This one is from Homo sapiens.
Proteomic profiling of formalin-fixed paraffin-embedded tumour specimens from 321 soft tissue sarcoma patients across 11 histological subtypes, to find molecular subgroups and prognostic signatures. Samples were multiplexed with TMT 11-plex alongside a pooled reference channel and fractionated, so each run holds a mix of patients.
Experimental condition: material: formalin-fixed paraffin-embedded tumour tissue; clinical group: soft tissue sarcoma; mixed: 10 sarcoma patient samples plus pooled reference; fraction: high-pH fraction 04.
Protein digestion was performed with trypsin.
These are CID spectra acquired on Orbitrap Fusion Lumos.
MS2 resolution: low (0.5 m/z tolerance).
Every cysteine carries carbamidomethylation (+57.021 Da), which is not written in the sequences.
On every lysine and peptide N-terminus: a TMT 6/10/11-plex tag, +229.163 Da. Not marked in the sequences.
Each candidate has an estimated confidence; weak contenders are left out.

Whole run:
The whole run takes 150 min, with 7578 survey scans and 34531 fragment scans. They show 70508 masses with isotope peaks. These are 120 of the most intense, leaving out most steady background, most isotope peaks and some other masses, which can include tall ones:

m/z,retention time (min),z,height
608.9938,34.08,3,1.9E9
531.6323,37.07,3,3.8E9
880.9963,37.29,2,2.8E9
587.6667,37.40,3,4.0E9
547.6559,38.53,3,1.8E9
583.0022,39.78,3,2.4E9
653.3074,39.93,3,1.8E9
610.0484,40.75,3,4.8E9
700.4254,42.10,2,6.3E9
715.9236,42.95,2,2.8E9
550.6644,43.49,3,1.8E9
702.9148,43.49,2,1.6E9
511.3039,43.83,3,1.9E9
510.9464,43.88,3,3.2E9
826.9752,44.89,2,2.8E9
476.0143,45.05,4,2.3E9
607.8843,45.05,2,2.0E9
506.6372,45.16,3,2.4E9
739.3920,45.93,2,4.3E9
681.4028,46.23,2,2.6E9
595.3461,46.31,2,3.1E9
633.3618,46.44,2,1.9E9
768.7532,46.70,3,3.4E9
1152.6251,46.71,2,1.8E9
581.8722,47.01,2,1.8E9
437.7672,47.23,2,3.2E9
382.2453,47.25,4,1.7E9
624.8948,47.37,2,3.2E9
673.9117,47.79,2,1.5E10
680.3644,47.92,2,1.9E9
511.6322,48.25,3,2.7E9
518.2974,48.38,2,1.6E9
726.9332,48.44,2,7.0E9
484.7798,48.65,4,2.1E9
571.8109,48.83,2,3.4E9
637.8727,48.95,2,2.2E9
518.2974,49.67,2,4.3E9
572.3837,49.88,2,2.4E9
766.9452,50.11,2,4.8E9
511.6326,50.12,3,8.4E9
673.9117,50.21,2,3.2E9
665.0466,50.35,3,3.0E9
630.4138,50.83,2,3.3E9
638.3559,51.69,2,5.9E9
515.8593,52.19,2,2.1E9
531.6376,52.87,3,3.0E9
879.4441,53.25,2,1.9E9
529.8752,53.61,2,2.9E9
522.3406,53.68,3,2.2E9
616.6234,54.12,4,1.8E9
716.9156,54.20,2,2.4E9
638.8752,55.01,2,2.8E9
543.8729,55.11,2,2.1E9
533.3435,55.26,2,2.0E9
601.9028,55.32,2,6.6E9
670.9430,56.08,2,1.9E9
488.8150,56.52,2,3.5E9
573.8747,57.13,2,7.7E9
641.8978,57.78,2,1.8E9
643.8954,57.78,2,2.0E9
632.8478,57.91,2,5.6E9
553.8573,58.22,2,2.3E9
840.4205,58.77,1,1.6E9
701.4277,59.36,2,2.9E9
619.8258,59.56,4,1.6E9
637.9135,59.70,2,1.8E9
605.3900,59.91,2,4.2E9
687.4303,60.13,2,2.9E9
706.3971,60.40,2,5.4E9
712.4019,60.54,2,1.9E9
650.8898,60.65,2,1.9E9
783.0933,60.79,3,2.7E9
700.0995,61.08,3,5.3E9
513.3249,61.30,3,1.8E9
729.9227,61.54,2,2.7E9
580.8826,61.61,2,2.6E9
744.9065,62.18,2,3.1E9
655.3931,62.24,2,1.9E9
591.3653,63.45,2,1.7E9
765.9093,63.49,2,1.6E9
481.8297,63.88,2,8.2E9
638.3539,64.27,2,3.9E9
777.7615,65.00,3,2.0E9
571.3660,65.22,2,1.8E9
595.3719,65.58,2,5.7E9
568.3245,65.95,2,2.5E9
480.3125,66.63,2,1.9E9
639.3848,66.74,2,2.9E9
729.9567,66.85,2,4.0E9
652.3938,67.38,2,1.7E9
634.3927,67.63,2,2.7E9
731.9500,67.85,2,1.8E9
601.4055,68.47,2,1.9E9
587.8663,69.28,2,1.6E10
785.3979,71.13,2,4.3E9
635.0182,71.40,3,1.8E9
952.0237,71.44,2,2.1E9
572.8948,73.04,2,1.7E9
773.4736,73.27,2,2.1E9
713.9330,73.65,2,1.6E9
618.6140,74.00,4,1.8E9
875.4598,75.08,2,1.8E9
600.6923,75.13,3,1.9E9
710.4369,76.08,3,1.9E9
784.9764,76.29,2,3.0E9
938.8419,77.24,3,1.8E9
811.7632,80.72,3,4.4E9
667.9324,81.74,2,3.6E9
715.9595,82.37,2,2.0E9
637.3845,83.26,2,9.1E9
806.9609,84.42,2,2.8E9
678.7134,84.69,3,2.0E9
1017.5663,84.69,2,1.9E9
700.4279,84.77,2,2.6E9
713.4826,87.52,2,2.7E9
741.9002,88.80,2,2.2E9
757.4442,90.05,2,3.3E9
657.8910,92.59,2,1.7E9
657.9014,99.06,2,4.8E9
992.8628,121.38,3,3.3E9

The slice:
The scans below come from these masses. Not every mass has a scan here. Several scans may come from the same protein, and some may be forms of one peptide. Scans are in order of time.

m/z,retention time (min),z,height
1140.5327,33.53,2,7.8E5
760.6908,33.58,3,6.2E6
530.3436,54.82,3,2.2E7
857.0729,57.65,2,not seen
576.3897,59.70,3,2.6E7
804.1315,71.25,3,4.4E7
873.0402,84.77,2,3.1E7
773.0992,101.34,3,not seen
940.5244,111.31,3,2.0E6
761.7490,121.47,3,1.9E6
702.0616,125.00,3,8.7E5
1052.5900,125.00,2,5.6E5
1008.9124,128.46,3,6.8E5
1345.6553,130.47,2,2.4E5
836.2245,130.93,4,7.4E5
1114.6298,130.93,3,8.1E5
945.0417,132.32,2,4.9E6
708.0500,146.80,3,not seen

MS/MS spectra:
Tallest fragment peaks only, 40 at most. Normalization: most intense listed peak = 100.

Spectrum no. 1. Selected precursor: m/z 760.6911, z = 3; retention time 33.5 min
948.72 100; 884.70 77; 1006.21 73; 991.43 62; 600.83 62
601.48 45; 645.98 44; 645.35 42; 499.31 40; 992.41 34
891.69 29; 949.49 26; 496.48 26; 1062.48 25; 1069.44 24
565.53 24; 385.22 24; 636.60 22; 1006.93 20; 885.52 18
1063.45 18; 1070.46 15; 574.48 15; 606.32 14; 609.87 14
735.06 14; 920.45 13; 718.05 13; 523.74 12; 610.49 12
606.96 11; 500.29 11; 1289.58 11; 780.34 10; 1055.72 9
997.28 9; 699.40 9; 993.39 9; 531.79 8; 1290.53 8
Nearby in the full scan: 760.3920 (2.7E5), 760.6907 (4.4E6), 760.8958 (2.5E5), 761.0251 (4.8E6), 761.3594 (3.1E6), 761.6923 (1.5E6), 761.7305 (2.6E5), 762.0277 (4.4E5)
Match: DSGAASEQATAAPNPCSSSSR
Conf.: 90%
Source protein: Lipase maturation factor 2 (LMF2, Q9BU23)
What each peak is:
* 496.48 = y9^2
* 531.79 = y10^2
* 565.53 = b10-H2O^2
* 574.48 = b10^2
* 600.83 = b11-H2O^2
* 609.87 = b11^2
* 636.60 = b12-H2O^2
* 645.35 = b12^2
* 780.34 = y7
* 991.43 = y9
* 992.41 = y9 M+1
* 1062.48 = y10
* 1063.45 = y10 M+1
* 1289.58 = b12
* 1290.53 = b12 M+1

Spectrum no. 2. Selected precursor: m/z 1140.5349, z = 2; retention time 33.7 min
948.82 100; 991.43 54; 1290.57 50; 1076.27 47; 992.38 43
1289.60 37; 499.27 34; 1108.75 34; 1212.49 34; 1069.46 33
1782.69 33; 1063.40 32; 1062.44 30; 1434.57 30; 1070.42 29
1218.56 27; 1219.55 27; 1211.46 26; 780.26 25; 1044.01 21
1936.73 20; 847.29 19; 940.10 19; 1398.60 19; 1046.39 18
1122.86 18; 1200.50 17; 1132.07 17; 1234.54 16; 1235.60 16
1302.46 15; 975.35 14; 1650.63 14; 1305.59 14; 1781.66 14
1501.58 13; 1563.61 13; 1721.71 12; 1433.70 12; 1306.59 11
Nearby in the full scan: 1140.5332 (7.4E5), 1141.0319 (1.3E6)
Same neutral mass as scan 1, at another charge and at about the same time. Shared peaks include that scan's b12, y7, y9 and y10.
Match: DSGAASEQATAAPNPCSSSSR
Conf.: 90%
Source protein: Lipase maturation factor 2 (LMF2, Q9BU23)
What each peak is:
* 780.26 = y7
* 847.29 = b7
* 975.35 = b8
* 991.43 = y9
* 992.38 = y9 M+1
* 1046.39 = b9
* 1062.44 = y10
* 1200.50 = b11-H2O
* 1218.56 = b11
* 1234.54 = y12
* 1235.60 = y12 M+1
* 1289.60 = b12
* 1305.59 = y13
* 1306.59 = y13 M+1
* 1433.70 = y14

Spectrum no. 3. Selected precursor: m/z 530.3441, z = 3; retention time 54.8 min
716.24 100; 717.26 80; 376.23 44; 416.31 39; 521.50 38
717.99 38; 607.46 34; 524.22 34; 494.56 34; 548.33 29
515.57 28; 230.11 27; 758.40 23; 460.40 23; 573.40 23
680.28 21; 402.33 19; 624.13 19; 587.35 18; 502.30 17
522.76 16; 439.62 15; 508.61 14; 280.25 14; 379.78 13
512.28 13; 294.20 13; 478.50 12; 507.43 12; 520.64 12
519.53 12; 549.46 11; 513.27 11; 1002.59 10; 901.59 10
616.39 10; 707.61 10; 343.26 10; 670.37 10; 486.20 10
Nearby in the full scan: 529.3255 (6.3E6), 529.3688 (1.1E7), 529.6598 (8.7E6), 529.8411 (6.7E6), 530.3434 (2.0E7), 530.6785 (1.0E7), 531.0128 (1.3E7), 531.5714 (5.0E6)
Match: KPFPIGDK
Conf.: 95%
Source protein: Actin-binding LIM protein 3 (ABLIM3, O94929)
What each peak is:
* 294.20 = b1^2
* 376.23 = y1
* 379.78 = y5^2
* 416.31 = b3^2
* 512.28 = b5-H2O^2
* 521.50 = b5^2
* 524.22 = p-H2O^3
* 548.33 = y3
* 549.46 = y3 M+1
* 587.35 = b1
* 607.46 = b7^2
* 758.40 = y5
* 1002.59 = y7

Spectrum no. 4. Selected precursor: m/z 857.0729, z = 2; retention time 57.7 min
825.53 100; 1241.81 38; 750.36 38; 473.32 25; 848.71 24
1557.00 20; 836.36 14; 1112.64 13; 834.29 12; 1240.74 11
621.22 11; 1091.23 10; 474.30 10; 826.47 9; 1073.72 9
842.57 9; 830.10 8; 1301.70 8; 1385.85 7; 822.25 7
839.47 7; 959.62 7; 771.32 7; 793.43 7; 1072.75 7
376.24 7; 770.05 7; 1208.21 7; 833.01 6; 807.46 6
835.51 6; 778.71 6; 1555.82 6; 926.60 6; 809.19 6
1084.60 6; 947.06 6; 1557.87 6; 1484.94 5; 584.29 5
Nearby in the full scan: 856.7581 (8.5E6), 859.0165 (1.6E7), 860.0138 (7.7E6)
Match: VAQILKEPK
Conf.: 90%
Source protein: ATP synthase peripheral stalk subunit OSCP, mitochondrial (ATP5PO, P48047)
What each peak is:
* 376.24 = y1
* 473.32 = y2
* 474.30 = y2 M+1
* 621.22 = b7^2
* 959.62 = y4
* 1072.75 = y5
* 1240.74 = b7

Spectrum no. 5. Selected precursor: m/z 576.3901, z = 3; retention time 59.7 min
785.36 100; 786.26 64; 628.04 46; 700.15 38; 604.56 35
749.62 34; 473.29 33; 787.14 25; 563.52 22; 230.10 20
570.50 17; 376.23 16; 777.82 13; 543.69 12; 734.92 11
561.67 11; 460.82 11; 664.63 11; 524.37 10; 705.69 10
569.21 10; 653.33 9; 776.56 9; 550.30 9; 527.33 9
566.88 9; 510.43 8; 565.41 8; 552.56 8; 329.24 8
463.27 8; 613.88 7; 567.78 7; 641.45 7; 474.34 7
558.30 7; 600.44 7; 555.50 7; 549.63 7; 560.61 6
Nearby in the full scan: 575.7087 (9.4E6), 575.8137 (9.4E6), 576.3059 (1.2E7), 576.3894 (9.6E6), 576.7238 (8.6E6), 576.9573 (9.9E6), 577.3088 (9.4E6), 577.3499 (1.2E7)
Against scan 4, this peptide measures about 14.02 Da heavier. Shared peaks include scan 4's y1 and y2. Shifted by that mass, divided by the ion's charge: scan 4's b7^2 to 628.04.
Match: VAQILKE[Methyl]PK
Conf.: 80%
Not ruled out: other, probability 20%
Source protein: ATP synthase peripheral stalk subunit OSCP, mitochondrial (ATP5PO, P48047), if the peptide is right
What each peak is:
* 329.24 = b1
* 376.23 = y1
* 473.29 = y2
* 474.34 = y2 M+1
* 510.43 = b3-H2O
* 543.69 = y5^2
* 570.50 = p-H2O^3
* 600.44 = y6^2
* 628.04 = b7^2
* 641.45 = b4
* 664.63 = y7^2
* 700.15 = y8^2

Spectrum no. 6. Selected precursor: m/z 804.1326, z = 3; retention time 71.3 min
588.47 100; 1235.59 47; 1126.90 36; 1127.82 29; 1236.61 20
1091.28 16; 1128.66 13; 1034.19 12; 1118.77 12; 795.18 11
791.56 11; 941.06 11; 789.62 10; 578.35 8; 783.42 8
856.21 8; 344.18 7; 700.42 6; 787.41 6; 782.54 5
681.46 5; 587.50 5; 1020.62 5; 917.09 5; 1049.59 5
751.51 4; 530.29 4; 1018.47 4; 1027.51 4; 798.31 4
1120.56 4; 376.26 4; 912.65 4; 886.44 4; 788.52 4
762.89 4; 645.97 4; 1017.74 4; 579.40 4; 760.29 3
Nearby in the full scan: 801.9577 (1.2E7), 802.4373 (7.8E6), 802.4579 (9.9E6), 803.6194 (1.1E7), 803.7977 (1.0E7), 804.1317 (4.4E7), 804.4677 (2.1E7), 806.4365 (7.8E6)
Match: NWGLSVYADKPE[Methyl]TTK
Conf.: 85%
Not ruled out: other, probability 15%
Source protein: Alpha-1-acid glycoprotein 1 (ORM1, P02763)
What each peak is:
* 344.18 = b1
* 376.26 = y1
* 530.29 = b2
* 578.35 = y3
* 579.40 = y3 M+1
* 588.47 = y6^2
* 645.97 = y7^2
* 681.46 = y8^2
* 700.42 = b4
* 762.89 = y9^2
* 787.41 = b5
* 788.52 = b5 M+1
* 856.21 = y11^2
* 886.44 = b6
* 912.65 = y12^2
* 917.09 = b12^2
* 941.06 = y13^2
* 1034.19 = y14^2
* 1049.59 = b7
* 1120.56 = b8
* 1235.59 = b9
* 1236.61 = b9 M+1

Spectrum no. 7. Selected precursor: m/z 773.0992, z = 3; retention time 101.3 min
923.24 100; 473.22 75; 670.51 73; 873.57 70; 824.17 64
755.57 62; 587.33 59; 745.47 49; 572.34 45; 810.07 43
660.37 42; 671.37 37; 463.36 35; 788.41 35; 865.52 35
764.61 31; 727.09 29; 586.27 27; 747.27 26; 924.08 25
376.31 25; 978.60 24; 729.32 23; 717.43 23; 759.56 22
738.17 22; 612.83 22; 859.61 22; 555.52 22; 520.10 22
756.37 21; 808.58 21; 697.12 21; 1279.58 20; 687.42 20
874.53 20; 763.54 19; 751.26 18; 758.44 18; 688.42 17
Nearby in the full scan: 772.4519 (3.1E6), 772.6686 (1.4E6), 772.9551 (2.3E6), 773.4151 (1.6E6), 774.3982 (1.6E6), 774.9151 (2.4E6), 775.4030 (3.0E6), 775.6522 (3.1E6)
Match: FNLLAHLADDLGHVVPNSR
Conf.: 99%
Source protein: Large ribosomal subunit protein mL50 (MRPL50, Q8N5N7)
What each peak is:
* 376.31 = y3
* 463.36 = a2 or b6^2
* 473.22 = y4
* 520.10 = b7^2
* 555.52 = b8^2
* 572.34 = y5
* 586.27 = b3-H2O
* 587.33 = b3-NH3
* 612.83 = b9^2
* 670.51 = b10^2
* 671.37 = y6
* 697.12 = y13^2
* 717.43 = b4
* 727.09 = b11^2
* 755.57 = b12^2
* 788.41 = b5
* 808.58 = y7
* 824.17 = b13^2
* 865.52 = y8
* 873.57 = b14^2
* 923.24 = b15^2
* 978.60 = y9
* 1279.58 = y12

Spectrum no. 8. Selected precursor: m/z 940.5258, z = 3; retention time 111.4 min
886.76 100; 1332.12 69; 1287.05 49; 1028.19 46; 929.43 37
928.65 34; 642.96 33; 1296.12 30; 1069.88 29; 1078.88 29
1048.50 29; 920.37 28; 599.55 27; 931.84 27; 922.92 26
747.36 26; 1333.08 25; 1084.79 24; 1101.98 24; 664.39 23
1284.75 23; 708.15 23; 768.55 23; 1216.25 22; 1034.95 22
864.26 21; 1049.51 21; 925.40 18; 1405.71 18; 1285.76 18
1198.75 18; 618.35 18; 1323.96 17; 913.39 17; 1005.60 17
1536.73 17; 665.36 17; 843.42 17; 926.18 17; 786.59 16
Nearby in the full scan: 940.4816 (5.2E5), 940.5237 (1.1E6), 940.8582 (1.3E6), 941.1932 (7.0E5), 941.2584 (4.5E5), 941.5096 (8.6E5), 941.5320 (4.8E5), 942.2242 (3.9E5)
Match: QLTTLGIQLSPYNLSTLEDLNTR
Conf.: 90%
Source protein: Dystrophin (DMD, P11532)
What each peak is:
* 599.55 = b9^2
* 618.35 = y5
* 642.96 = b10^2
* 747.36 = y6
* 768.55 = y13^2 or b5-H2O
* 786.59 = b5
* 843.42 = b6 or y7-NH3
* 886.76 = b14^2
* 1028.19 = b17-H2O^2
* 1048.50 = y9
* 1049.51 = y9 M+1
* 1084.79 = b8
* 1101.98 = b18^2
* 1284.75 = b10
* 1285.76 = b10 M+1

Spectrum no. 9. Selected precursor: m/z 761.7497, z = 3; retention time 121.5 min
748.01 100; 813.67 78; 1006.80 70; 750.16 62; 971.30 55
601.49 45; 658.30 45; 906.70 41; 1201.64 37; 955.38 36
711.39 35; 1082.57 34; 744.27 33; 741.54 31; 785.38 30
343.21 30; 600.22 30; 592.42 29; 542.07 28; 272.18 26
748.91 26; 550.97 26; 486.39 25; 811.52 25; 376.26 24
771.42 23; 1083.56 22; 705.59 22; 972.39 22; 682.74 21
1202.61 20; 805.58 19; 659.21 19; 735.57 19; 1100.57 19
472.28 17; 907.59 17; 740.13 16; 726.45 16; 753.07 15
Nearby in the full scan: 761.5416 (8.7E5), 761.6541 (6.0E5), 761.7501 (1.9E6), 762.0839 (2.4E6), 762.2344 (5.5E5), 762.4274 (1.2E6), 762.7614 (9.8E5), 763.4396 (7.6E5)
Match: WQQLWETPTLLWEAPR
Conf.: 99%
Source protein: Lipase maturation factor 2 (LMF2, Q9BU23)
What each peak is:
* 272.18 = y2
* 343.21 = y3
* 472.28 = y4
* 486.39 = b5^2
* 542.07 = y9^2
* 550.97 = b6^2
* 592.42 = y10^2
* 658.30 = y5
* 659.21 = y5 M+1
* 748.01 = b10-H2O^2
* 750.16 = y12^2
* 771.42 = y6
* 785.38 = b4
* 813.67 = b11^2
* 906.70 = b12^2
* 971.30 = b13^2
* 1006.80 = b14^2
* 1082.57 = y9
* 1100.57 = b6
* 1201.64 = b7
* 1202.61 = b7 M+1

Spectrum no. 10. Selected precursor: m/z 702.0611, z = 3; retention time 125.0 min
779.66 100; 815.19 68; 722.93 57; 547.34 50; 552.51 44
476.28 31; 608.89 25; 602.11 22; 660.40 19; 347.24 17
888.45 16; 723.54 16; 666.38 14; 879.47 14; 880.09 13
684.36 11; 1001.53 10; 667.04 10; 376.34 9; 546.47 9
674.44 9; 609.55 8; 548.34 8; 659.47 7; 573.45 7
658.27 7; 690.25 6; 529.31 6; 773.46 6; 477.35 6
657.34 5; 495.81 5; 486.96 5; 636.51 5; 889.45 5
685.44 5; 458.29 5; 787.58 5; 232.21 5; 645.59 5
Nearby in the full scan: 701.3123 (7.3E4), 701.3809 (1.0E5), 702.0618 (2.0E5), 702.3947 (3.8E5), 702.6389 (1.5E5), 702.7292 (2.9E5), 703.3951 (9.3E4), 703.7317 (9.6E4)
Match: FSPLTTNLIN[Deamidated]LLAEN[Deamidated]GR
Conf.: 99%
Source protein: ATP synthase peripheral stalk subunit OSCP, mitochondrial (ATP5PO, P48047)
What each peak is:
* 232.21 = y2
* 347.24 = y3
* 458.29 = y4-H2O
* 476.28 = y4
* 477.35 = y4 M+1
* 495.81 = b7^2
* 529.31 = y5-H2O
* 547.34 = y5
* 548.34 = y5 M+1
* 552.51 = b8^2
* 608.89 = b9^2
* 660.40 = y6
* 666.38 = b10^2
* 674.44 = b4
* 722.93 = b11^2
* 773.46 = y7
* 779.66 = b12^2
* 815.19 = b13^2
* 879.47 = b14^2
* 888.45 = y8
* 889.45 = y8 M+1
* 1001.53 = y9

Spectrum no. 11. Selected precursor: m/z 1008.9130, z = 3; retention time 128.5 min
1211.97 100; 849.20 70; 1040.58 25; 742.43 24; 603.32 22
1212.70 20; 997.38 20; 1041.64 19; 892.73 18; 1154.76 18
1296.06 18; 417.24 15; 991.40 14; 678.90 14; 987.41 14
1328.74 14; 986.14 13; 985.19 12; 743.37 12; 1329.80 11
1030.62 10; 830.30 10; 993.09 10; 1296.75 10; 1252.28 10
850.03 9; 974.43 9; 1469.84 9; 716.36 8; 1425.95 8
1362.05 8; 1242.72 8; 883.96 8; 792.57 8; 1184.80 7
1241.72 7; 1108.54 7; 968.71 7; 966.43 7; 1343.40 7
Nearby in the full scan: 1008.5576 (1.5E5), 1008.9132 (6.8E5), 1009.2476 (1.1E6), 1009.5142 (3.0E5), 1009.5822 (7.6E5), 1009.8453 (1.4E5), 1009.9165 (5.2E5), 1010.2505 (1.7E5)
Match: IVSNVPQLEFLNLSSNPLNLSVLER
Conf.: 90%
Source protein: Tubulin-specific chaperone cofactor E-like protein (TBCEL, Q5QJ74)
What each peak is:
* 417.24 = y3
* 603.32 = y5
* 678.90 = b10^2
* 716.36 = y6
* 742.43 = b5
* 743.37 = b5 M+1
* 792.57 = b12^2
* 830.30 = y7
* 849.20 = b13^2
* 892.73 = b14^2
* 993.09 = b16^2
* 1040.58 = y9
* 1154.76 = y10
* 1211.97 = b20^2
* 1241.72 = y11
* 1328.74 = y12
* 1329.80 = y12 M+1
* 1425.95 = b24^2
* 1469.84 = b11

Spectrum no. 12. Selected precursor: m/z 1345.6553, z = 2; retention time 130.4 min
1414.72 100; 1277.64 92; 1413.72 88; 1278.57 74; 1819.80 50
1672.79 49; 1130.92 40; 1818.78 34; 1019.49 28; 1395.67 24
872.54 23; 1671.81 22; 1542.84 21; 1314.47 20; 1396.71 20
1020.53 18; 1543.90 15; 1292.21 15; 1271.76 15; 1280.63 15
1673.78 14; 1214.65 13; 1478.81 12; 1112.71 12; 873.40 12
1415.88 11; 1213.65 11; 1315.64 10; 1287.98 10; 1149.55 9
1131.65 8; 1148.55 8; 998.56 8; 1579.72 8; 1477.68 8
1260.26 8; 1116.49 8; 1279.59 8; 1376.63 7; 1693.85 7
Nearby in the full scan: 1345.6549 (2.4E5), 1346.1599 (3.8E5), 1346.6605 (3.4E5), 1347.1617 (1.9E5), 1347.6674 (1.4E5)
Match: DIETFYNTTVEEM[Oxidation]PMNVADLI
Conf.: 90%
Source protein: Eukaryotic initiation factor 4A-II (EIF4A2, Q14240)
What each peak is:
* 872.54 = y8
* 873.40 = y8 M+1
* 998.56 = b6
* 1019.49 = y9
* 1020.53 = y9 M+1
* 1112.71 = b7
* 1148.55 = y10
* 1213.65 = b8
* 1277.64 = y11
* 1278.57 = y11 M+1
* 1314.47 = b9
* 1315.64 = b9 M+1
* 1376.63 = y12
* 1395.67 = b10-H2O
* 1413.72 = b10
* 1477.68 = y13
* 1542.84 = b11
* 1543.90 = b11 M+1
* 1671.81 = b12
* 1818.78 = b13

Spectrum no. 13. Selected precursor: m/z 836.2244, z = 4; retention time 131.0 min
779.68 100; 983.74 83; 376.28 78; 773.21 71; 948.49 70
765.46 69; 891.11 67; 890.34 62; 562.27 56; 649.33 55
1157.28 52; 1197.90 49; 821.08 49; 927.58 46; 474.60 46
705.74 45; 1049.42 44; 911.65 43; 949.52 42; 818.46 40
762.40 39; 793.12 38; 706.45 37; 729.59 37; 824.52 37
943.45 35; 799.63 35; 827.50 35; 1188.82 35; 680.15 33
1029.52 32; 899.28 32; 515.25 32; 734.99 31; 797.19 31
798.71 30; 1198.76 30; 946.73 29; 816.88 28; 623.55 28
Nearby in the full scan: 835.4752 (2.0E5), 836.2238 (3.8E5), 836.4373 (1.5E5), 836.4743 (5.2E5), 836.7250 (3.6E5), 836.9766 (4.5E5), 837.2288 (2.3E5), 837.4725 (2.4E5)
Match: FVCAQLPNPVLESISVIDTPGILSGEK
Conf.: 90%
Source protein: EH domain-containing protein 3 (EHD3, Q9NZN3)
What each peak is:
* 376.28 = y1
* 562.27 = y3
* 623.55 = y10^2
* 649.33 = y4
* 729.59 = y12^2
* 762.40 = y5
* 773.21 = y13^2
* 943.45 = b15^2
* 948.49 = b6
* 949.52 = b6 M+1
* 1029.52 = y8
* 1049.42 = b17^2
* 1157.28 = b19^2
* 1197.90 = y21^2

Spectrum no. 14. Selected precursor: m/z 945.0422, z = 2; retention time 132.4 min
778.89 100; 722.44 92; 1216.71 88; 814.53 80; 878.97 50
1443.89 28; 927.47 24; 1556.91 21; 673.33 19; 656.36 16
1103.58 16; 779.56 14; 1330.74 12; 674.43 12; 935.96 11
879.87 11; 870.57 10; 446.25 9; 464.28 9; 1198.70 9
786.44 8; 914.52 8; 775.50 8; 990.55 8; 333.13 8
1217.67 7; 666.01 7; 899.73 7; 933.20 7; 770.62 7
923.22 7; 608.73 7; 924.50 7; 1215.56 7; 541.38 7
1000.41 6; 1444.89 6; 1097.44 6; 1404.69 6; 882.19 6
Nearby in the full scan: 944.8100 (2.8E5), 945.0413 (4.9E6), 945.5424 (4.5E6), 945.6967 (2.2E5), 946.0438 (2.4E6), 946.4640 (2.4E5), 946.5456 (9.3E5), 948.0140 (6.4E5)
Relative to scan 10, the neutral mass is about 215.09 Da lighter. Shared peaks include that scan's b4. Shifted by that mass: that scan's y8 to 673.33 (y6 here), y9 to 786.44 (y7 here).
Match: FSPLTTNLINLLAEN
Conf.: 99%
Source protein: ATP synthase peripheral stalk subunit OSCP, mitochondrial (ATP5PO, P48047)
What each peak is:
* 333.13 = y3
* 446.25 = y4 or b2-H2O
* 464.28 = b2
* 541.38 = y5-H2O
* 656.36 = b4-H2O or y6-NH3
* 673.33 = y6
* 674.43 = b4
* 775.50 = b5
* 786.44 = y7
* 935.96 = p-H2O^2
* 990.55 = b7
* 1097.44 = y10-NH3
* 1103.58 = b8
* 1198.70 = b9-H2O
* 1215.56 = y11
* 1216.71 = b9
* 1217.67 = b9 M+1
* 1330.74 = b10
* 1443.89 = b11
* 1444.89 = b11 M+1
* 1556.91 = b12

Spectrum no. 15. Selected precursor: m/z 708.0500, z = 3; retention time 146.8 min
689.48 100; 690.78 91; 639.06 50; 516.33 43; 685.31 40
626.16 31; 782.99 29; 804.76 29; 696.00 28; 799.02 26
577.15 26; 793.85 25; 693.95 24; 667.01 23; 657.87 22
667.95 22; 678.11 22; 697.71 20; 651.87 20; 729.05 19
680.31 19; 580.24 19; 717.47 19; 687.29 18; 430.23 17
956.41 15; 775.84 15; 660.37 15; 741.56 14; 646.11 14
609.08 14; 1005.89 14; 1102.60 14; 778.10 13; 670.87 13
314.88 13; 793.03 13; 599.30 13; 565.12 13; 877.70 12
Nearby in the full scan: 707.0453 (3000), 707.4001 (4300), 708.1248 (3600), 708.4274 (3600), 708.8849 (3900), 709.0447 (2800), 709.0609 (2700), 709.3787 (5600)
Match: unidentified

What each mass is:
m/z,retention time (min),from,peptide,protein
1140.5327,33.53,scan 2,DSGAASEQATAAPNPCSSSSR,LMF2
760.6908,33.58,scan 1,DSGAASEQATAAPNPCSSSSR,LMF2
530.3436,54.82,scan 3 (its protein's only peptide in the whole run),KPFPIGDK,ABLIM3 (rests on one peptide)
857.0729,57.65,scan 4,VAQILKEPK,ATP5PO
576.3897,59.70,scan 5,VAQILKE[Methyl]PK (uncertain),"ATP5PO, if the peptide is right"
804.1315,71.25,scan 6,NWGLSVYADKPE[Methyl]TTK,ORM1
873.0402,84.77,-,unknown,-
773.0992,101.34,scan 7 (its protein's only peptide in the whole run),FNLLAHLADDLGHVVPNSR,MRPL50 (rests on one peptide)
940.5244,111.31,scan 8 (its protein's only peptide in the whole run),QLTTLGIQLSPYNLSTLEDLNTR,DMD (rests on one peptide)
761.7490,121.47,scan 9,WQQLWETPTLLWEAPR,LMF2
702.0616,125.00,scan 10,FSPLTTNLIN[Deamidated]LLAEN[Deamidated]GR,ATP5PO
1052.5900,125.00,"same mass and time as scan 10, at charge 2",FSPLTTNLIN[Deamidated]LLAEN[Deamidated]GR,ATP5PO
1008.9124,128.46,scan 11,IVSNVPQLEFLNLSSNPLNLSVLER,TBCEL
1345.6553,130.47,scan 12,DIETFYNTTVEEM[Oxidation]PMNVADLI,EIF4A2
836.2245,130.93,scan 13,FVCAQLPNPVLESISVIDTPGILSGEK,EHD3
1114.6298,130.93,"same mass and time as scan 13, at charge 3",FVCAQLPNPVLESISVIDTPGILSGEK,EHD3
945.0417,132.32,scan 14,FSPLTTNLINLLAEN,ATP5PO
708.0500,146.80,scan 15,unknown,-

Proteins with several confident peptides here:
- Scans 1, 2 and 9: 2 peptides of Lipase maturation factor 2 (LMF2, Q9BU23). These scans cover residues 54-69 and 681-701 of its 707 residues.
- Scans 4, 10 and 14: 3 peptides of ATP synthase peripheral stalk subunit OSCP, mitochondrial (ATP5PO, P48047). These scans cover residues 65-73 and 101-117 of its 213 residues. Scan 5 may belong here too.